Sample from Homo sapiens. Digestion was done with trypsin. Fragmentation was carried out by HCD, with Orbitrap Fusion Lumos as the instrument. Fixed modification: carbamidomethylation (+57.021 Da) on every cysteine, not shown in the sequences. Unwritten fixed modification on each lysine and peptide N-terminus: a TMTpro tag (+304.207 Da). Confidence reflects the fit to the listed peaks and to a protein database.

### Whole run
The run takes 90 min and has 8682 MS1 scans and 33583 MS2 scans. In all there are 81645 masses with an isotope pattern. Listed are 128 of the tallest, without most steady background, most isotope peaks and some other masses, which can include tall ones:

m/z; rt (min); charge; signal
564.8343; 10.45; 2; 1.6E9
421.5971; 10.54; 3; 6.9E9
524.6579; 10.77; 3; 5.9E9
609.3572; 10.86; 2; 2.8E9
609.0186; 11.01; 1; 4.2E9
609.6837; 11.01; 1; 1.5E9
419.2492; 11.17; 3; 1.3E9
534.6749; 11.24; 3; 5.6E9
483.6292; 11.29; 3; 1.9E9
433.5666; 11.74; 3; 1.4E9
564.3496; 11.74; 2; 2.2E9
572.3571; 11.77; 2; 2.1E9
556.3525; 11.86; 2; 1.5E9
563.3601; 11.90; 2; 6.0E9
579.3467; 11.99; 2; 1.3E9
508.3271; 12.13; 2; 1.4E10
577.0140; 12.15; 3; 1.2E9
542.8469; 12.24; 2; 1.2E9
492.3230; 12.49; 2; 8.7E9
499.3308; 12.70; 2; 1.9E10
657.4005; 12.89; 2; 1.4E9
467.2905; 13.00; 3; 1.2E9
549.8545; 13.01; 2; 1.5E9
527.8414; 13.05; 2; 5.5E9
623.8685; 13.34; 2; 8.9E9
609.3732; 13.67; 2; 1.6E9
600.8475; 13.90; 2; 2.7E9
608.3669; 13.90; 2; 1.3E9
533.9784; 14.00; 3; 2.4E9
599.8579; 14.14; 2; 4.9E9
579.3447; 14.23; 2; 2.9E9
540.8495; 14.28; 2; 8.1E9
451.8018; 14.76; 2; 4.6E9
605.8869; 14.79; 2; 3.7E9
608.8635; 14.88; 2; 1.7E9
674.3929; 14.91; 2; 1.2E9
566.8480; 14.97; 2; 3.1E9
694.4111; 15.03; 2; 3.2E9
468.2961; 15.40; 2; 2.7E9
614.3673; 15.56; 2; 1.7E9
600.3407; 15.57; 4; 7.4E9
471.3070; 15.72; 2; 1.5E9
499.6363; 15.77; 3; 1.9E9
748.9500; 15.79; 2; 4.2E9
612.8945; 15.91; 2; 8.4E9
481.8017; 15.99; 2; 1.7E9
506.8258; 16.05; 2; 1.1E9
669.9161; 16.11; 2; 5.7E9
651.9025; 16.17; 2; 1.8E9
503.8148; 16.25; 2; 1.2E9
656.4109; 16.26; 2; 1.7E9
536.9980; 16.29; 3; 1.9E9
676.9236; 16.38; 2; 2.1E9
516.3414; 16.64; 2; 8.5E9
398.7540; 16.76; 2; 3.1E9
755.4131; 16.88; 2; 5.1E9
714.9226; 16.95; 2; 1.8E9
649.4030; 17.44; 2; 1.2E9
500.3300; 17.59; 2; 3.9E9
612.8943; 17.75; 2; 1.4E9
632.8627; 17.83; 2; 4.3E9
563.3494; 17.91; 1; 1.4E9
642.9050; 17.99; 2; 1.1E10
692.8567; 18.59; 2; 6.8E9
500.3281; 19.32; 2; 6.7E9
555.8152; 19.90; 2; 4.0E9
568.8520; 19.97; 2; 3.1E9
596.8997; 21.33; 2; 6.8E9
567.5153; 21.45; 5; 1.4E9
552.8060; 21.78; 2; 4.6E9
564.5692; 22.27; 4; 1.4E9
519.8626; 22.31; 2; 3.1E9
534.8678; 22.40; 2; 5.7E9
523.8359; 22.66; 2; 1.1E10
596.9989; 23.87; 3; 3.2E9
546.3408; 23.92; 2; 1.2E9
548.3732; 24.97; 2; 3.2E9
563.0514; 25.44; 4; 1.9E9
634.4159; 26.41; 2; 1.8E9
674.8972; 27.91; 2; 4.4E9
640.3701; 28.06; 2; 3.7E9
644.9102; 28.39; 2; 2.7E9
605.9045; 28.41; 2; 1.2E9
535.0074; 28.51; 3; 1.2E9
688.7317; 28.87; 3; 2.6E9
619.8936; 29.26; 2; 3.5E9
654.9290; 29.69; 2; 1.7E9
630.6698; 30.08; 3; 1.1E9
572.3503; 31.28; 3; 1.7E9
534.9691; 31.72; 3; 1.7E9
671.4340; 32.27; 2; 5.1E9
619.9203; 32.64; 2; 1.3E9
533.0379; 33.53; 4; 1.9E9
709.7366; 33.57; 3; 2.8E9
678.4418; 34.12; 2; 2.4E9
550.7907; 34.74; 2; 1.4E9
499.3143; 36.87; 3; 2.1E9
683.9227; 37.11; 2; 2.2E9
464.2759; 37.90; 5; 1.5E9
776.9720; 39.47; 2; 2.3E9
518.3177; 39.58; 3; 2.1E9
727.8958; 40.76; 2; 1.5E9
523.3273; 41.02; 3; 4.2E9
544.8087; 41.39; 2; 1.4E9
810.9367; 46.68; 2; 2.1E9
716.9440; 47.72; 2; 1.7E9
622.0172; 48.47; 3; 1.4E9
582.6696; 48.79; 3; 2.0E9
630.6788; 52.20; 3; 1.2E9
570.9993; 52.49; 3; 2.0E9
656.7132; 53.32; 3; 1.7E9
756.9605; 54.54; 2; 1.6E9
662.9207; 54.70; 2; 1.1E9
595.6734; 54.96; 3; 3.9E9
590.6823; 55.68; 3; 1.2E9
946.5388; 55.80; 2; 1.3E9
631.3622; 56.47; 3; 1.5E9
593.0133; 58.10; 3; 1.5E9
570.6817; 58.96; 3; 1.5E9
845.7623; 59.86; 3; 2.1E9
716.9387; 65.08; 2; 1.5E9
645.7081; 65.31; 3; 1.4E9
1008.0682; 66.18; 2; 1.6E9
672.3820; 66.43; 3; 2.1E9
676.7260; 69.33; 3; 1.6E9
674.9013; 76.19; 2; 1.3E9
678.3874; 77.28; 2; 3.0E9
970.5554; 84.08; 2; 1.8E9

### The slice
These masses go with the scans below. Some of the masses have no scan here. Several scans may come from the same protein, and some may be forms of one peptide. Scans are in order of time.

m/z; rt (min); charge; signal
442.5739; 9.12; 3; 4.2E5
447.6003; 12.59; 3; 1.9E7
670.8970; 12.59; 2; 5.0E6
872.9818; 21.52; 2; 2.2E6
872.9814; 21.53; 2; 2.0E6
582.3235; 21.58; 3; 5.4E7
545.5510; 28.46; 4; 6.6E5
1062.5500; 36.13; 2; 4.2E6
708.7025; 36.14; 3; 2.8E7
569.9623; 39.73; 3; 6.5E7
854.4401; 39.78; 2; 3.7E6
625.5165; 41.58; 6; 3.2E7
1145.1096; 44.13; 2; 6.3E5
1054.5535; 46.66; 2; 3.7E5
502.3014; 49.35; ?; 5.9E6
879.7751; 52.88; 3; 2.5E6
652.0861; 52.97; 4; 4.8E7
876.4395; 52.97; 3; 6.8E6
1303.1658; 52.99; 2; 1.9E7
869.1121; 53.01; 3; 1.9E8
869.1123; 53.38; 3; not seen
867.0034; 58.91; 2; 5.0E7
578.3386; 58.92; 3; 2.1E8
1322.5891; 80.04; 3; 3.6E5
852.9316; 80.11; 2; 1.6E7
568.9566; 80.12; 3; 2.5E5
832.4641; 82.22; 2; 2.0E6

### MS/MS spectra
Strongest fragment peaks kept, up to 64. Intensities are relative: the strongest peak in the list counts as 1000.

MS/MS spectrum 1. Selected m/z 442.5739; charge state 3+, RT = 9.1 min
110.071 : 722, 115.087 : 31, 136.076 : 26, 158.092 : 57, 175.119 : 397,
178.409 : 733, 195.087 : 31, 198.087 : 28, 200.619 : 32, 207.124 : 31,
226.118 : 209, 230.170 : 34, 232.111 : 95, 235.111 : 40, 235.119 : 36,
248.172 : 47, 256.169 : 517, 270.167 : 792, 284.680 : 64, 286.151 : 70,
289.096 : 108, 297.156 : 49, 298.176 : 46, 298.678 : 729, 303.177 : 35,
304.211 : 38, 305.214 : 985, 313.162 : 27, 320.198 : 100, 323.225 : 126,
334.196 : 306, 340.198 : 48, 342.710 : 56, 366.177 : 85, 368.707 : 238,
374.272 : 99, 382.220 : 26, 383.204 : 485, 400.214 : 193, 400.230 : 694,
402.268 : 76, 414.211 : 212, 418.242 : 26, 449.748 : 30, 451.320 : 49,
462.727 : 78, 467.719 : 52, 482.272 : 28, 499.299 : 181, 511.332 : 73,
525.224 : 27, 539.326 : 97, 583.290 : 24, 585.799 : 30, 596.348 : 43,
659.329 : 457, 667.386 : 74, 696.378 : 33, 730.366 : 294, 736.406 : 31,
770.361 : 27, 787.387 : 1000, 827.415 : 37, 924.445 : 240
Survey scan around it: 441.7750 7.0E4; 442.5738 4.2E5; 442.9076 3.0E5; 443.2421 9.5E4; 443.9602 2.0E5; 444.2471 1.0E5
Labelled peaks:
y1 +R	175.12
y2 +Q	303.18
y3 +P	400.23
y3(2+)	200.62
y4 +V	499.30
y5 +C	659.33
y6 +A	730.37
y7 +G	787.39
y8 +H	924.45
y8(2+)	462.73
b1 +P	402.27
b2 +H	539.33
b2(2+)	270.17
b3 +G	596.35
b3(2+)	298.68
b4 +A	667.39
b4(2+)	334.20
b5 +C	827.42
b5(2+)	414.21
y1-NH3	158.09
y2-NH3	286.15
y3-H2O	382.22
y3-NH3	383.20
y4-NH3	482.27
y7-NH3	770.36
a1	374.27
a2	511.33
internal-HG	195.09
internal-PQ	226.12
internal-GAC	289.10
imm H	110.07
cleaved tag	305.21
Proposed peptides: {"PHGACVPQR": "99%"}
Protein: Latent-transforming growth factor beta-binding protein 3 (LTBP3, Q9NS15)

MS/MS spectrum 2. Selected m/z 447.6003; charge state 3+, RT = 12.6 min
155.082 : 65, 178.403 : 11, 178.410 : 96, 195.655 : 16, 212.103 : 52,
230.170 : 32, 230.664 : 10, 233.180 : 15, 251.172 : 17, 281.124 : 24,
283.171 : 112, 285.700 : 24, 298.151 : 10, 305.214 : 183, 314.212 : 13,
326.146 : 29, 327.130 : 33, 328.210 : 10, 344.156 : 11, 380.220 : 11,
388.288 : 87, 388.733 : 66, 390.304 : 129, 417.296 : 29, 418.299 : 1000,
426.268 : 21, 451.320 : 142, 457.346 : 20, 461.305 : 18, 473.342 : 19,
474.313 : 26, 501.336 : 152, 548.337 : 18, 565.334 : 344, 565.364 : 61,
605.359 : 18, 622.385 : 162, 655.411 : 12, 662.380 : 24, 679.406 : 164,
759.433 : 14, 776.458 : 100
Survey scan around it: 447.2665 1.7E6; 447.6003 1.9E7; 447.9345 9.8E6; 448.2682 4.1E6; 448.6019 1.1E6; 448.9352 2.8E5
Labelled peaks:
y1 +K	451.32
y2 +N	565.36
y3 +G	622.39
y4 +G	679.41
y5 +P	776.46
y5(2+)	388.73
b1 +L	418.30
b2 +M(+15.99)	565.33
y2-NH3	548.34
y3-NH3	605.36
y5-NH3	759.43
y5-NH3(2+)	380.22
b2-CH4SO	501.34
b4-CH4SO	655.41
a1	390.30
p-CH4SO(3+)	426.27
internal-PG	155.08
internal-PGG	212.10
internal-PGGN	326.15
cleaved tag	305.21
Proposed peptides: {"LM(+15.99)PGGNK": "99%"}
Protein: 6-phosphogluconate dehydrogenase, decarboxylating (PGD, P52209)

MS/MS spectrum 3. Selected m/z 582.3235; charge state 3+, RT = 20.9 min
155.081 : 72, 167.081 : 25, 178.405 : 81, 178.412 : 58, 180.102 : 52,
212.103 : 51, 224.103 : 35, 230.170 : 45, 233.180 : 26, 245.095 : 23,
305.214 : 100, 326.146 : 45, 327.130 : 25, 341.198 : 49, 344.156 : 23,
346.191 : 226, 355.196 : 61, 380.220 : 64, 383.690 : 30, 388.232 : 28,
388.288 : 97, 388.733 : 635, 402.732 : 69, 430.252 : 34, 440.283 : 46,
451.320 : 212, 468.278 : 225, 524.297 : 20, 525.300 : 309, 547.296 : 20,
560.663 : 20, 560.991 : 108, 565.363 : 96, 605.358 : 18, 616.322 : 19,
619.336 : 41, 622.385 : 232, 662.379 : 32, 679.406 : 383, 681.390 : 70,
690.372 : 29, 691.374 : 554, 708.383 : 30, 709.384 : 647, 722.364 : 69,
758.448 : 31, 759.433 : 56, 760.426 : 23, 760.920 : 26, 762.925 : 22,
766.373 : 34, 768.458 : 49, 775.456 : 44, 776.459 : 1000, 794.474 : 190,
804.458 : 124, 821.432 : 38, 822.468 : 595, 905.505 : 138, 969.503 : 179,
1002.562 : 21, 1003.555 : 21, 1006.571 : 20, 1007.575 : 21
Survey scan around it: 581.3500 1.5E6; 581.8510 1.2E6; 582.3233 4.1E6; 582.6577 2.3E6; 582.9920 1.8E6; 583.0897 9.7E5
Against scan 2, this peptide measures about 404.17 Da heavier. The peaks in common include that scan's y1, y2, y3, y4, y5 and y5(2+). Shifted by that mass: scan 2's b1 to 822.47 (b5 here), b2 to 969.50 (b6 here).
Labelled peaks:
y1 +K	451.32
y2 +N	565.36
y3 +G	622.39
y4 +G	679.41
y5 +P	776.46
y5(2+)	388.73
b1 +Y	468.28
b2 +G	525.30
b4 +PS	709.38
b5 +L	822.47
b6 +M(+15.99)	969.50
y3-NH3	605.36
y4-NH3	662.38
y5-NH3	759.43
y5-NH3(2+)	380.22
b4-H2O	691.37
b5-H2O	804.46
b6-CH4SO	905.51
b7-CH4SO	1002.56
a1	440.28
a4	681.39
a5	794.47
p-CH4SO(3+)	560.99
internal-GP	155.08
internal-PGG	212.10
internal-M(+15.99)P	245.10
internal-PGGN	326.15
internal-GPSL	355.20
cleaved tag	305.21
Proposed peptides: {"YGPSLM(+15.99)PGGNK": "99%"}
Protein: 6-phosphogluconate dehydrogenase, decarboxylating (PGD, P52209)

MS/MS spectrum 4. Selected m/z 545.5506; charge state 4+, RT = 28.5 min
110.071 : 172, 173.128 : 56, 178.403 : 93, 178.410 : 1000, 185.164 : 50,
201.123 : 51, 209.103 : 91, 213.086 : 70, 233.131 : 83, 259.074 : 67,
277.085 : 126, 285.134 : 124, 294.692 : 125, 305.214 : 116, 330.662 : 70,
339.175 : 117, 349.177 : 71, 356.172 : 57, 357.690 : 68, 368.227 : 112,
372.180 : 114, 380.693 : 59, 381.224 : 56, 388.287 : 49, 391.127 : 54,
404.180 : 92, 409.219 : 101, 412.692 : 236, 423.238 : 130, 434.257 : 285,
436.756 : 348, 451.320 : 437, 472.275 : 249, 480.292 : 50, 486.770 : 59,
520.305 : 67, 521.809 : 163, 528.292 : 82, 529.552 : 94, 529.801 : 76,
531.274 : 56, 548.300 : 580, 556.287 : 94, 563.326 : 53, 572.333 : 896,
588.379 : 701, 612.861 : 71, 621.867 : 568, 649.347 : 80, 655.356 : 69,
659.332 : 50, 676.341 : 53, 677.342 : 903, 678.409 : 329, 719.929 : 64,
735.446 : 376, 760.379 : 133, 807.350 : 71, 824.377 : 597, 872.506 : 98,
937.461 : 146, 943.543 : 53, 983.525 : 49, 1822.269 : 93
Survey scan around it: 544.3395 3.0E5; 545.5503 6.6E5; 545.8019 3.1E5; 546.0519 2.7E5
Labelled peaks:
y1 +K	451.32
y2 +H	588.38
y2(2+)	294.69
y3 +F	735.45
y3(2+)	368.23
y4 +H	872.51
y4(2+)	436.76
y5 +A	943.54
y5(2+)	472.28
y6(2+) +V	521.81
y7(2+) +T	572.33
y8(2+) +V	621.87
y9(2+) +L	678.41
b1 +E	434.26
b2 +N	548.30
b3 +E	677.34
b4 +M(+15.99)	824.38
b5 +L	937.46
y7-H2O(2+)	563.33
y8-H2O(2+)	612.86
b2-NH3	531.27
b3-H2O	659.33
b4-CH4SO	760.38
b4-NH3	807.35
a2	520.31
a3	649.35
p-CH4SO(4+)	529.55
internal-VT-CO	173.13
internal-VT	201.12
internal-AH	209.10
internal-EM(+15.99)-H2O	259.07
internal-EM(+15.99)	277.09
internal-HF	285.13
internal-AHF	356.17
internal-NEM(+15.99)	391.13
internal-TVAH	409.22
imm H	110.07
cleaved tag	305.21
p-CH4SO(4+)+i	529.80
Proposed peptides: {"ENEM(+15.99)LVTVAHFHK": "99%"}
Protein: Ubiquitin carboxyl-terminal hydrolase 7 (USP7, Q93009)

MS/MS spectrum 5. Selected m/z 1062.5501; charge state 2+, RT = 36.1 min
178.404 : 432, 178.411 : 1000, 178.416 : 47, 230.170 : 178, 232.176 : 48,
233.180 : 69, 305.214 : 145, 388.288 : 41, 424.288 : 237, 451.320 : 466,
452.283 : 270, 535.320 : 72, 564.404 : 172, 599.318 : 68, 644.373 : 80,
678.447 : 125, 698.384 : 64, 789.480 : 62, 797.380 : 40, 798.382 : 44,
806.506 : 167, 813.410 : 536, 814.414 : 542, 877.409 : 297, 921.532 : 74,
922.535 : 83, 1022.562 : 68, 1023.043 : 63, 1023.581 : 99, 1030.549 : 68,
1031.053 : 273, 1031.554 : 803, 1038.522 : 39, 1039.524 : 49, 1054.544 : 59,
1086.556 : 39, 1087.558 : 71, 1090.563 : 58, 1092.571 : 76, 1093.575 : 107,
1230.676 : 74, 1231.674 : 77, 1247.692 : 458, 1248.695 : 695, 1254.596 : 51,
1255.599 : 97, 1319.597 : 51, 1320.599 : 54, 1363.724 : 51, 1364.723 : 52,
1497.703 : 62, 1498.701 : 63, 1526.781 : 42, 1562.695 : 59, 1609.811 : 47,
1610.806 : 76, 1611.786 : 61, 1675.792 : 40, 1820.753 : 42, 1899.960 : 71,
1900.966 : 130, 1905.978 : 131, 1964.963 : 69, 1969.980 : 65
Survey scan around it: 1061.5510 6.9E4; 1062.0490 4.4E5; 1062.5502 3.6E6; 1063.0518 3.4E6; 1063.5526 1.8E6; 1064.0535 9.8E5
Labelled peaks:
y1 +K	451.32
y2 +I	564.40
y3 +N	678.45
y4 +Q	806.51
y5 +D	921.53
y8 +PQT	1247.69
b1 +F	452.28
b2 +M(+15.99)	599.32
b4 +YD	877.41
y4-NH3	789.48
y8-NH3	1230.68
b2-CH4SO	535.32
b3-CH4SO	698.38
b4-CH4SO	813.41
b6-CH4SO	1038.52
b8-CH4SO	1254.60
a1	424.29
p-CH4SO(2+)	1030.55
cleaved tag	305.21
b4-CH4SO+i	814.41
y5+i	922.54
b6-CH4SO+i	1039.52
y8-NH3+i	1231.67
y8+i	1248.70
Proposed peptides: {"FM(+15.99)YDPQTDQNIK": "99%"}
Protein: Ubiquitin carboxyl-terminal hydrolase 7 (USP7, Q93009)

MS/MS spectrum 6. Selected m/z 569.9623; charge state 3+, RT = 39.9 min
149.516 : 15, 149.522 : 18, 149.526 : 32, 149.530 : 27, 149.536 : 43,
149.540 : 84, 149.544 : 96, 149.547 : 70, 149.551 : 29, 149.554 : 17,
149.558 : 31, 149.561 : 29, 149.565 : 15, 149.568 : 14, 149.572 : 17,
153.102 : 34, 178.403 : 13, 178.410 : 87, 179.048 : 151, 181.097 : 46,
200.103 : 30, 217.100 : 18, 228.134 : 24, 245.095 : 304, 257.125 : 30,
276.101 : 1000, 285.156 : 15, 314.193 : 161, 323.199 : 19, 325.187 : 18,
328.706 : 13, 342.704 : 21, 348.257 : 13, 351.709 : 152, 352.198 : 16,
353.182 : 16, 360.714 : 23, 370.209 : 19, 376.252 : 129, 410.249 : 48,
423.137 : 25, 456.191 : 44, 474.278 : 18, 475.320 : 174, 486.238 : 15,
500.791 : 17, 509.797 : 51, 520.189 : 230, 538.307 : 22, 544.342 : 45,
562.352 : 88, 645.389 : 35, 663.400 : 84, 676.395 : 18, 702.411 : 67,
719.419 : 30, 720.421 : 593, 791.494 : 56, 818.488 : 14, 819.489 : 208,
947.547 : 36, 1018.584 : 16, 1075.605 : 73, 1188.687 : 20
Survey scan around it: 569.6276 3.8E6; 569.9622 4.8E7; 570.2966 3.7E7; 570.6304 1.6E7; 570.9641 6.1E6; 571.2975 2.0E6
Labelled peaks:
y1 +C	179.05
y2 +P	276.10
y3 +M(+15.99)	423.14
y4 +P	520.19
b1 +A	376.25
b2 +V	475.32
b3 +S	562.35
b4 +T	663.40
b5 +G	720.42
b6 +V	819.49
b7 +Q	947.55
b8 +A	1018.58
b9 +G	1075.61
b10 +I	1188.69
y4-CH4SO	456.19
b3-H2O	544.34
b4-H2O	645.39
b5-H2O	702.41
a1	348.26
a6	791.49
internal-QA	200.10
internal-PM(+15.99)-CO	217.10
internal-VQ	228.13
internal-PM(+15.99)	245.10
internal-QAG	257.13
internal-GVQ	285.16
internal-QAGI	370.21
Proposed peptides: {"AVSTGVQAGIPM(+15.99)PC": "99%"}
Protein: 6-phosphogluconate dehydrogenase, decarboxylating (PGD, P52209)

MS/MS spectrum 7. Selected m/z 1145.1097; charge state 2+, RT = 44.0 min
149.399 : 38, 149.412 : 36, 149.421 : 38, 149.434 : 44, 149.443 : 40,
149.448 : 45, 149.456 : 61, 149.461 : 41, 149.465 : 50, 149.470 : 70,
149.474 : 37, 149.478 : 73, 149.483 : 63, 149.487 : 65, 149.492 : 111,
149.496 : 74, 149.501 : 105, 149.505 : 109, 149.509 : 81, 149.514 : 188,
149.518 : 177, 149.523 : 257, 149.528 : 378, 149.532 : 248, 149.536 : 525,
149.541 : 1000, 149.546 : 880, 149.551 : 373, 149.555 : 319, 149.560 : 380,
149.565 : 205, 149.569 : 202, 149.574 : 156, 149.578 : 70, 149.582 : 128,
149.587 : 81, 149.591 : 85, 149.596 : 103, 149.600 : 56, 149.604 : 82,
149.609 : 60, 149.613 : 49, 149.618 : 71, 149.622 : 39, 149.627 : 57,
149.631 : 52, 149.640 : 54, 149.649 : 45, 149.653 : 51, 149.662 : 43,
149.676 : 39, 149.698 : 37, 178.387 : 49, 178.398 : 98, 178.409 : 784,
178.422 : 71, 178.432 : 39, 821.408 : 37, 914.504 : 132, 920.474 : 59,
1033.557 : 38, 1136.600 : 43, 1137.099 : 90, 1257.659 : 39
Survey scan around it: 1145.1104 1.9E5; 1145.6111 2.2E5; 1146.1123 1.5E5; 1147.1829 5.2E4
Labelled peaks:
y9	914.50
b5	821.41
b6 +V	920.47
b7 +I	1033.56
p-NH3(2+)	1136.60
p-NH3(2+)+i	1137.10
Proposed peptides: {"NSNSNVIQVDQSGLGLPSR": "60%"}
Protein: Endothelin-converting enzyme 1 (ECE1, P42892), if the peptide is right

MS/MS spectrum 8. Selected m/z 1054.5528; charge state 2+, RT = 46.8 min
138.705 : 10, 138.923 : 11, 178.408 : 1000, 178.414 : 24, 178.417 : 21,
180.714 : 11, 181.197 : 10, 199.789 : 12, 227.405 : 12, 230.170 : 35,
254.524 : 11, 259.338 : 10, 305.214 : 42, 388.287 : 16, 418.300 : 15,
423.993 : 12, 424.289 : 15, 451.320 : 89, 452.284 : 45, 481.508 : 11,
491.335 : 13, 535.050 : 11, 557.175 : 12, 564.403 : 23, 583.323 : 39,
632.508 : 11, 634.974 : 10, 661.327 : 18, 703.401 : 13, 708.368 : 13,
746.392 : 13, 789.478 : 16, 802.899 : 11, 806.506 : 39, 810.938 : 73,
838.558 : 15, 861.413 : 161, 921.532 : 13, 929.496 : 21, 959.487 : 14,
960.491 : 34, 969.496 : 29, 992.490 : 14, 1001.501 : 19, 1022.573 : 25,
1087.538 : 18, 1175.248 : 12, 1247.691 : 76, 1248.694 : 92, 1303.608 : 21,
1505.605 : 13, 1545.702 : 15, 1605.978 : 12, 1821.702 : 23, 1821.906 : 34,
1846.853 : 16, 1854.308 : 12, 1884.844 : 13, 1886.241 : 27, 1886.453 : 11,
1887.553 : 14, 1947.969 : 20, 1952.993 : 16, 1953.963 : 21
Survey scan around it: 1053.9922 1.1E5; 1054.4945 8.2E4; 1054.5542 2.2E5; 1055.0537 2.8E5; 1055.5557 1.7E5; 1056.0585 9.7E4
Against scan 5, the neutral mass is about 15.99 Da lighter. Shared peaks include that scan's b1, y1, y2, y4, y5 and y8. Moved by the same mass: that scan's b2 to 583.32, b4 to 861.41.
Labelled peaks:
y1 +K	451.32
y2 +I	564.40
y4 +QN	806.51
y5 +D	921.53
y6 +T	1022.57
y8 +PQ	1247.69
b1 +F	452.28
b2 +M	583.32
b3 +Y	746.39
b4 +D	861.41
y4-NH3	789.48
a1	424.29
cleaved tag	305.21
y8+i	1248.69
Proposed peptides: {"FMYDPQTDQNIK": "99%"}
Protein: Ubiquitin carboxyl-terminal hydrolase 7 (USP7, Q93009)

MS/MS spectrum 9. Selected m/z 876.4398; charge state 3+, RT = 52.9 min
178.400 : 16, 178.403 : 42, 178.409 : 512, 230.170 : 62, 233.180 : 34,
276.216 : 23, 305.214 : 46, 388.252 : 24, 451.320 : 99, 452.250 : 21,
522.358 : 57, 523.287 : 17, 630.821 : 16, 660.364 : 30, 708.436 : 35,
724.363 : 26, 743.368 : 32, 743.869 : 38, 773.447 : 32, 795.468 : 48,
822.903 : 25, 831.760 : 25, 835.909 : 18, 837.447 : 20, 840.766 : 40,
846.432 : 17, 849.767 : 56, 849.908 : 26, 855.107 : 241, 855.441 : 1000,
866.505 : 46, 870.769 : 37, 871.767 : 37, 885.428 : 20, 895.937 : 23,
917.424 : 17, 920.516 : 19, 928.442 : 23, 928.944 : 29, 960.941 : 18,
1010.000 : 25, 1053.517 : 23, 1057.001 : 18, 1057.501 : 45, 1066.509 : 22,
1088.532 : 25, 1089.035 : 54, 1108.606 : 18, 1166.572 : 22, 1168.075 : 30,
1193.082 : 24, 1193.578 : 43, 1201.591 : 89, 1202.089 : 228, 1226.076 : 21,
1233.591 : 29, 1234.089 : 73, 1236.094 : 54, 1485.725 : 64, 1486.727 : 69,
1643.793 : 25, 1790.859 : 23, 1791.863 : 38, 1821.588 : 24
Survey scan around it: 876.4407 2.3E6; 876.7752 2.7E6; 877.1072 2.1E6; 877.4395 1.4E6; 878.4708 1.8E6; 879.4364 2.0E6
Labelled peaks:
y1 +K	451.32
y2 +A	522.36
y3 +W	708.44
y4 +S	795.47
y5 +A	866.51
y7 +NQ	1108.61
y10 +PEE(+21.98)	1485.73
y10(2+)	743.37
y12 +GT	1643.79
y13 +F	1790.86
y13(2+)	895.94
y17(2+)	1088.53
b1 +M(+15.99)	452.25
b2 +A	523.29
b4 +SN	724.36
b5 +I	837.45
b4-CH4SO	660.36
b5-CH4SO	773.45
b6-CH4SO	920.52
p-CH4SO(3+)	855.11
p-NH3(3+)	870.77
cleaved tag	305.21
y10(2+)+i	743.87
y17(2+)+i	1089.04
y10+i	1486.73
y13+i	1791.86
Proposed peptides: {"M(+15.99)ASNIFGTPEENQASWAK plus a sodium ion in place of a proton (+21.982 Da), site not determined": "90%"}
Protein: Jupiter microtubule associated homolog 1 (JPT1, Q9UK76)

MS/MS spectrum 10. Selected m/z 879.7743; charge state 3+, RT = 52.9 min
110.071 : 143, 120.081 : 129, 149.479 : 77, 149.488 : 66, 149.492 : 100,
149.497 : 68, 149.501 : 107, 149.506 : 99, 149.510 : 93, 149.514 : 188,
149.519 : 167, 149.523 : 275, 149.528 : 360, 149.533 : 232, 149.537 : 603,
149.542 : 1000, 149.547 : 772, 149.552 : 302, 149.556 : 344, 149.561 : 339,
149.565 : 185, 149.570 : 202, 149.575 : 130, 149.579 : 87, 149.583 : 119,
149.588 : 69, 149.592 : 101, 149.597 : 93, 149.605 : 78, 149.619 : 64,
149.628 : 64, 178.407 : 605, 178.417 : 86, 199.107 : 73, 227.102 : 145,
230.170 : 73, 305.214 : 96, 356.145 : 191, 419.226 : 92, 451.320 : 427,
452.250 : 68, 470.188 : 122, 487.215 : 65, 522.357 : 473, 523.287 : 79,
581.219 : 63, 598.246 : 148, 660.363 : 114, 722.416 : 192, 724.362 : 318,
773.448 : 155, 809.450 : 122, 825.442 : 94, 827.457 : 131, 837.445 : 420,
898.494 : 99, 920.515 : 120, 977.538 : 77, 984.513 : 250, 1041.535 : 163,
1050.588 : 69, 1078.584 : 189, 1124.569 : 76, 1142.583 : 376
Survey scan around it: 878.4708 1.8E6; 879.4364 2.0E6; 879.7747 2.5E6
Against scan 9, the neutral mass is about 10.00 Da heavier. Recurring here: scan 9's b1, b2, b4, b5, y1 and y2.
Labelled peaks:
y1 +K	451.32
y2 +A	522.36
y4 +SW(+31.99)	827.46
y5 +A	898.49
b1 +M(+15.99)	452.25
b2 +A	523.29
b4 +SN	724.36
b5 +I	837.45
b6 +F	984.51
b7 +G	1041.54
b8 +T	1142.58
y3-H2O	722.42
y4-H2O	809.45
b4-CH4SO	660.36
b5-CH4SO	773.45
b6-CH4SO	920.52
b7-CH4SO	977.54
b8-CH4SO	1078.58
b8-H2O	1124.57
internal-PEE	356.15
internal-IFGT	419.23
internal-PEEN	470.19
internal-PEENQ	598.25
imm F	120.08
cleaved tag	305.21
Proposed peptides: {"M(+15.99)ASNIFGTPEENQASW(+31.99)AK": "90%"}
Protein: Jupiter microtubule associated homolog 1 (JPT1, Q9UK76)

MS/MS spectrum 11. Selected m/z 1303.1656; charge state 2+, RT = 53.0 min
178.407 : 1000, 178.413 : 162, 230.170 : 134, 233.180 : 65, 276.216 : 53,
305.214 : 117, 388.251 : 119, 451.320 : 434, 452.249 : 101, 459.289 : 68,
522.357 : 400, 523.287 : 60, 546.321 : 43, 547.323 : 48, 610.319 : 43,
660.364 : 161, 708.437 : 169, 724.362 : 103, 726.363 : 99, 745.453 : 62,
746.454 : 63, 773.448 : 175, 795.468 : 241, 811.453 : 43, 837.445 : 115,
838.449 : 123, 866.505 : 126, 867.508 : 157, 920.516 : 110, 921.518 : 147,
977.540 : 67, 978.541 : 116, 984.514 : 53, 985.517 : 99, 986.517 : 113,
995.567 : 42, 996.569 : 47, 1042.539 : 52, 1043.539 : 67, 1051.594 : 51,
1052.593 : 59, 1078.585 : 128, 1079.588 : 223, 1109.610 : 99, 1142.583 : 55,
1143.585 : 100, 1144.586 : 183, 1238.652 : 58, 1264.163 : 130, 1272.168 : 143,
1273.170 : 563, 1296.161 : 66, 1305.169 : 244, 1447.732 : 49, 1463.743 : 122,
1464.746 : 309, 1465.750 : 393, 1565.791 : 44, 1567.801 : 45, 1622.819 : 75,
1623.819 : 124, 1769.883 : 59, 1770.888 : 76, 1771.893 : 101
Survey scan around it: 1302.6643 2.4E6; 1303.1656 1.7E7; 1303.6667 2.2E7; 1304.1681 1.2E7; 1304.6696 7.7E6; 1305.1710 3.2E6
Compared with scan 9, this peptide measures about 21.98 Da lighter. Recurring here: that scan's b2, b4, b5, y1, y2, y3, y4 and y5. Shifted by that mass: that scan's y10 to 1463.74.
Labelled peaks:
y1 +K	451.32
y2 +A	522.36
y3 +W	708.44
y4 +S	795.47
y5 +A	866.51
y10	1463.74
b1 +M(+15.99)	452.25
b2 +A	523.29
b3 +S	610.32
b4 +N	724.36
b5 +I	837.45
b6 +F	984.51
b8 +GT	1142.58
y6-NH3	977.54
b2-CH4SO	459.29
b3-CH4SO	546.32
b4-CH4SO	660.36
b5-CH4SO	773.45
b6-CH4SO	920.52
b8-CH4SO	1078.59
cleaved tag	305.21
b5+i	838.45
Proposed peptides: {"M(+15.99)ASNIFGTPEENQASWAK": "99%"}
Protein: Jupiter microtubule associated homolog 1 (JPT1, Q9UK76)

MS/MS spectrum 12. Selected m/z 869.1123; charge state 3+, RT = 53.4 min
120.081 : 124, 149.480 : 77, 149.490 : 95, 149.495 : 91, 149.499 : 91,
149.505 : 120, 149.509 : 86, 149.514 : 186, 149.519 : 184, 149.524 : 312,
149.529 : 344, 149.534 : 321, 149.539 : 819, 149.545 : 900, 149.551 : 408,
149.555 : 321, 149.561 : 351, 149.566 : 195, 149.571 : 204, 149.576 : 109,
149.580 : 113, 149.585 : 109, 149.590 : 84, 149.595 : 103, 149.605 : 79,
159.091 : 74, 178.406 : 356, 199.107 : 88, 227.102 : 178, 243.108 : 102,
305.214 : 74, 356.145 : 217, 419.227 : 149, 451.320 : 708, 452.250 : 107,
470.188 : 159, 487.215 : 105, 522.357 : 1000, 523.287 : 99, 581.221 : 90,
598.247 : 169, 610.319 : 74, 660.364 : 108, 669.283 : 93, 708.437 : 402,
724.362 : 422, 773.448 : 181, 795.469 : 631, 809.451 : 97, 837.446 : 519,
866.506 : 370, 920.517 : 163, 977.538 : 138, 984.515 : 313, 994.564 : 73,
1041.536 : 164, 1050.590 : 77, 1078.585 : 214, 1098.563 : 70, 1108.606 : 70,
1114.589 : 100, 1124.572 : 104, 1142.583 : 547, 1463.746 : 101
Same neutral mass as scan 11, at another charge and at about the same time. Recurring here: that scan's b6, b8, y1, y2, y3, y4, y5 and y10.
Labelled peaks:
y1 +K	451.32
y2 +A	522.36
y3 +W	708.44
y4 +S	795.47
y5 +A	866.51
y6 +Q	994.56
y7 +N	1108.61
y10 +PEE	1463.75
b1 +M(+15.99)	452.25
b2 +A	523.29
b3 +S	610.32
b4 +N	724.36
b5 +I	837.45
b6 +F	984.52
b7 +G	1041.54
b8 +T	1142.58
y6-NH3	977.54
b4-CH4SO	660.36
b5-CH4SO	773.45
b6-CH4SO	920.52
b8-CH4SO	1078.59
b8-H2O	1124.57
a5	809.45
a8	1114.59
internal-TP	199.11
internal-PE	227.10
internal-NQ	243.11
internal-PEE	356.15
internal-IFGT	419.23
internal-PEEN	470.19
internal-PEENQ	598.25
internal-PEENQA	669.28
imm F	120.08
imm W	159.09
cleaved tag	305.21
Proposed peptides: {"M(+15.99)ASNIFGTPEENQASWAK": "99%"}
Protein: Jupiter microtubule associated homolog 1 (JPT1, Q9UK76)

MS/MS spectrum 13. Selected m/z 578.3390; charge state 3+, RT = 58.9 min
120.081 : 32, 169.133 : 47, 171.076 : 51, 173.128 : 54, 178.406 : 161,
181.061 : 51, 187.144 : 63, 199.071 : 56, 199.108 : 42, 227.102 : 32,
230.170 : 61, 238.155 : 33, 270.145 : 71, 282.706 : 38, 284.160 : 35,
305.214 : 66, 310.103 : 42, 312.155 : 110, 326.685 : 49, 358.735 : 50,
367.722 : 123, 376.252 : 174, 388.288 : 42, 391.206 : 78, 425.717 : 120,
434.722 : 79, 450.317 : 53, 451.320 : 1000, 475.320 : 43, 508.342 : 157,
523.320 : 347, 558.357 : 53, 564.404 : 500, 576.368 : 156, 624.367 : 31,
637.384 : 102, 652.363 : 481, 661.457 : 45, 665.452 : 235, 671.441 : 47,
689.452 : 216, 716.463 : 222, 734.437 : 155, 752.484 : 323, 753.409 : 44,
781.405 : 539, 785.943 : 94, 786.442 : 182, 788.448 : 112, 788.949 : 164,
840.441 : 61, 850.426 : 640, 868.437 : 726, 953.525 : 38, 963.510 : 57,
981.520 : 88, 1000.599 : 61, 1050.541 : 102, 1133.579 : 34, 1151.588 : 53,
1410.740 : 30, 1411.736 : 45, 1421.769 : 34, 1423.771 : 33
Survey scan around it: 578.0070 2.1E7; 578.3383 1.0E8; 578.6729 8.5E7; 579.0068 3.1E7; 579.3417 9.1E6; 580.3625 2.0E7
Labelled peaks:
y1 +K	451.32
y2 +L	564.40
y2(2+)	282.71
y3 +T	665.45
y4 +S	752.48
b1 +A	376.25
b2 +F	523.32
b3 +E	652.36
b4 +E	781.41
b5 +S	868.44
b6 +L	981.52
b5-H2O	850.43
b6-H2O	963.51
b7-H2O	1050.54
b8-H2O	1151.59
a3	624.37
a4	753.41
a5	840.44
a6	953.53
imm F	120.08
cleaved tag	305.21
Proposed peptides: {"AFEESLSTLK": "99%"}
Protein: Endothelin-converting enzyme 1 (ECE1, P42892)

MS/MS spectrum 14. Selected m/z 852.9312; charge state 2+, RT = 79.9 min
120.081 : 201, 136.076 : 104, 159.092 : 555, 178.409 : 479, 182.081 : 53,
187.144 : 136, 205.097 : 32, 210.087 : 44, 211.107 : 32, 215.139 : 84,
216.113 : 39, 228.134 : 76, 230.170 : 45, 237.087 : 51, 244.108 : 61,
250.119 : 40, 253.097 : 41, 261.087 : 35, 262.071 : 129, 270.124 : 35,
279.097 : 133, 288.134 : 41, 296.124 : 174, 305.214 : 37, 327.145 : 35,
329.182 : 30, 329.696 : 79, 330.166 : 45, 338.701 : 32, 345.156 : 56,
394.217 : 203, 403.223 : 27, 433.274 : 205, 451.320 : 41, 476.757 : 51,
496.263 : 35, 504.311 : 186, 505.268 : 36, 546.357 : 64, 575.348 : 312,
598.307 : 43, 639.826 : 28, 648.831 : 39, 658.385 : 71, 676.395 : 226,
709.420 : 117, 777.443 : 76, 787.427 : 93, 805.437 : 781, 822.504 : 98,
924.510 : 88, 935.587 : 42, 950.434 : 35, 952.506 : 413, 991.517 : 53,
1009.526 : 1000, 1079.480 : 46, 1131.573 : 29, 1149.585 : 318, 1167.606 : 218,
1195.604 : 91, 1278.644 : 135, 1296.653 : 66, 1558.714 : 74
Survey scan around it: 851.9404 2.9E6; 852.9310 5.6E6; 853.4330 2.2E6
Labelled peaks:
y1 +Y	182.08
y2 +N	296.12
b1 +Q	433.27
b2 +A	504.31
b3 +A	575.35
b4 +T	676.40
b5 +E	805.44
b6 +F	952.51
b7 +G	1009.53
b8 +W	1195.60
b9 +T	1296.65
y2-NH3	279.10
b4-H2O	658.39
b5-H2O	787.43
b7-H2O	991.52
b9-H2O	1278.64
a5	777.44
a6	924.51
a8	1167.61
internal-TL-CO	187.14
internal-FG	205.10
internal-TL	215.14
internal-GW-CO	216.11
internal-LN	228.13
internal-GW	244.11
internal-WT-H2O	270.12
internal-WT	288.13
internal-GWT-H2O	327.15
internal-TLN	329.18
internal-GWT	345.16
imm F	120.08
imm Y	136.08
imm W	159.09
cleaved tag	305.21
Proposed peptides: {"QAATEFGWTLNY": "99%"}
Protein: 6-phosphogluconate dehydrogenase, decarboxylating (PGD, P52209)

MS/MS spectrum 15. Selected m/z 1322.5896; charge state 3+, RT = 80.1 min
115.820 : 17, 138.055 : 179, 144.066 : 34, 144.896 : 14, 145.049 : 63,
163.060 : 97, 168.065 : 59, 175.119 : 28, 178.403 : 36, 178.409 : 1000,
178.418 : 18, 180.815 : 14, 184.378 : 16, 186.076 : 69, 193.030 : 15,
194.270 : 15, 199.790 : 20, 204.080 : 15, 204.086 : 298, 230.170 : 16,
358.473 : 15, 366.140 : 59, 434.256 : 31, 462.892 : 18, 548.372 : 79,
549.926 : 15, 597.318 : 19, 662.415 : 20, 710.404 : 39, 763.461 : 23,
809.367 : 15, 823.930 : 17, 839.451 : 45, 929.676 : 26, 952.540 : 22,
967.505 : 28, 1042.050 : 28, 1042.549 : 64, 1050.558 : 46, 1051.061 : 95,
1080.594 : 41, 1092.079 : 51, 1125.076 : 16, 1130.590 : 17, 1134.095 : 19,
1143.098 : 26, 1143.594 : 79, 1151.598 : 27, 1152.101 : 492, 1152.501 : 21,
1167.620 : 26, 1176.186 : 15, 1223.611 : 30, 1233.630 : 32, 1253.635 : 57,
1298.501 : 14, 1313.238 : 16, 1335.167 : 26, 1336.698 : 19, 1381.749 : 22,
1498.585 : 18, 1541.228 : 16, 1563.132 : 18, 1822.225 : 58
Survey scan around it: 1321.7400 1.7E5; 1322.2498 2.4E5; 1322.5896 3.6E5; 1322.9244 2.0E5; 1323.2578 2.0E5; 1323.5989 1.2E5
Labelled peaks:
y1 +R	175.12
b1 +E	434.26
b2 +Y	597.32
b3 +L	710.40
b4 +E	839.45
b5 +Q	967.51
b6 +I	1080.59
b7 +S	1167.62
b9 +TL	1381.75
oxonium HexNAc fragment	138.06
oxonium HexNAc fragment	144.07
oxonium HexNAc-2H2O	168.07
oxonium HexNAc-H2O	186.08
oxonium HexNAc	204.09
oxonium HexHexNAc	366.14
Y0(2+)	1050.56
Y1(2+)	1152.10
Y2(2+)	1253.64
Y0(2+)+i	1051.06
Proposed peptides: {"EYLEQISTLIN(+1864.63)TTDR at M+1": "90%"}
Protein: Endothelin-converting enzyme 1 (ECE1, P42892)

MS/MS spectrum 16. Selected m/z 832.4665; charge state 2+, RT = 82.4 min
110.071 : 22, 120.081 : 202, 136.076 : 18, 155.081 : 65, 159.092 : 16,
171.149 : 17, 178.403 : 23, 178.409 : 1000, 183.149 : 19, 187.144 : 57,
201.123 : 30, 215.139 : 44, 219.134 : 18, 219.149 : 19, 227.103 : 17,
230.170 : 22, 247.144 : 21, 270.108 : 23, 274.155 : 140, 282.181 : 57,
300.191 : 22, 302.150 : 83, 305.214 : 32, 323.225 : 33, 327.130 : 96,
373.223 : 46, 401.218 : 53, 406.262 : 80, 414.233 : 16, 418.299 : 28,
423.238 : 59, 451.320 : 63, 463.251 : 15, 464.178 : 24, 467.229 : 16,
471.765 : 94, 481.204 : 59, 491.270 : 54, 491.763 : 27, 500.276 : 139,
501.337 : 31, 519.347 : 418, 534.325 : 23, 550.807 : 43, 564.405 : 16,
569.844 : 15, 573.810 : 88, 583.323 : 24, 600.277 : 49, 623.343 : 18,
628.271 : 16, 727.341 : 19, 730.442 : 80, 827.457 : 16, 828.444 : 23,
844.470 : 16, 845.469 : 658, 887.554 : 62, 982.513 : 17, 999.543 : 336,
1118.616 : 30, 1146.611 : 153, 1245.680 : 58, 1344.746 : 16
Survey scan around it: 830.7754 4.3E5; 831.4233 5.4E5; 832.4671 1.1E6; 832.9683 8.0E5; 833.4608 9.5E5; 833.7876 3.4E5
Labelled peaks:
y2 +LS	219.13
b1 +T	406.26
b2 +I	519.35
b4 +PN	730.44
b5 +D	845.47
b7 +PG	999.54
b8 +F	1146.61
b9 +V	1245.68
b10 +V	1344.75
y2-H2O	201.12
b2-H2O	501.34
b5-H2O	827.46
b5-NH3	828.44
b7-NH3	982.51
a8	1118.62
internal-PG	155.08
internal-TL-CO	187.14
internal-TL	215.14
internal-FV-CO	219.15
internal-FV	247.14
internal-DPG	270.11
internal-VVT-H2O	282.18
internal-VVT	300.19
internal-PGF	302.15
internal-PND	327.13
internal-PGFV	401.22
internal-PNDPG	481.20
internal-PNDPGF	628.27
imm F	120.08
cleaved tag	305.21
Proposed peptides: {"TIPNDPGFVVTLS": "99%"}
Protein: Ubiquitin carboxyl-terminal hydrolase 7 (USP7, Q93009)

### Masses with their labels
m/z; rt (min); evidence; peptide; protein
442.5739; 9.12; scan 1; PHGACVPQR; LTBP3
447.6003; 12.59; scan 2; LM(+15.99)PGGNK; PGD
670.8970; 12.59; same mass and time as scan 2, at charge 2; LM(+15.99)PGGNK; PGD
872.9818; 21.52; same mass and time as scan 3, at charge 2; YGPSLM(+15.99)PGGNK; PGD
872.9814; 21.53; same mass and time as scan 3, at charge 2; YGPSLM(+15.99)PGGNK; PGD
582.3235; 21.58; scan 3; YGPSLM(+15.99)PGGNK; PGD
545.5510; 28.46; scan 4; ENEM(+15.99)LVTVAHFHK; USP7
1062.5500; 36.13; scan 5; FM(+15.99)YDPQTDQNIK; USP7
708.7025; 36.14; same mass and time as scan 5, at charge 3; FM(+15.99)YDPQTDQNIK; USP7
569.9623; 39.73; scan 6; AVSTGVQAGIPM(+15.99)PC; PGD
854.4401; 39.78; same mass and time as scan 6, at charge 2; AVSTGVQAGIPM(+15.99)PC; PGD
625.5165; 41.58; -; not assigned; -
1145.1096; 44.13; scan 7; NSNSNVIQVDQSGLGLPSR (uncertain); ECE1, if the peptide is right
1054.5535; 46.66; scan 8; FMYDPQTDQNIK; USP7
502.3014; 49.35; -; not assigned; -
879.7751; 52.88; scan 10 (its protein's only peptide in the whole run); M(+15.99)ASNIFGTPEENQASW(+31.99)AK; JPT1 (rests on one peptide)
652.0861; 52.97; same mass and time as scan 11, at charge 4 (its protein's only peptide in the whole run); M(+15.99)ASNIFGTPEENQASWAK; JPT1 (rests on one peptide)
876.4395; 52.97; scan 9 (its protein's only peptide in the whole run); M(+15.99)ASNIFGTPEENQASWAK with a sodium ion in place of a proton (+21.982 Da) (unlocalised); JPT1 (rests on one peptide)
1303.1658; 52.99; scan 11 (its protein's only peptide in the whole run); M(+15.99)ASNIFGTPEENQASWAK; JPT1 (rests on one peptide)
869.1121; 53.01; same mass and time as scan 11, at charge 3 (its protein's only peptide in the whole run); M(+15.99)ASNIFGTPEENQASWAK; JPT1 (rests on one peptide)
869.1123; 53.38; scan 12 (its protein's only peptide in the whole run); M(+15.99)ASNIFGTPEENQASWAK; JPT1 (rests on one peptide)
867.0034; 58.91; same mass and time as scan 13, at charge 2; AFEESLSTLK; ECE1
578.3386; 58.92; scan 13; AFEESLSTLK; ECE1
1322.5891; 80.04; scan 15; EYLEQISTLIN(+1864.63)TTDR at M+1; ECE1
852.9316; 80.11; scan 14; QAATEFGWTLNY; PGD
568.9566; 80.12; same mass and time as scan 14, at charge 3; QAATEFGWTLNY; PGD
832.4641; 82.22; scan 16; TIPNDPGFVVTLS; USP7

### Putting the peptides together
- Scans 2, 3, 6 and 14: 4 peptides of 6-phosphogluconate dehydrogenase, decarboxylating (PGD, P52209). These scans cover residues 137-147, 344-355 and 409-422 of its 483 residues.
- Scans 4, 5, 8 and 16: 3 peptides of Ubiquitin carboxyl-terminal hydrolase 7 (USP7, Q93009). These scans cover residues 409-420, 802-814 and 985-997 of its 1102 residues.
- Scans 13 and 15: 2 peptides of Endothelin-converting enzyme 1 (ECE1, P42892). These scans cover residues 373-387 and 474-483 of its 770 residues. Scan 7 may belong here too.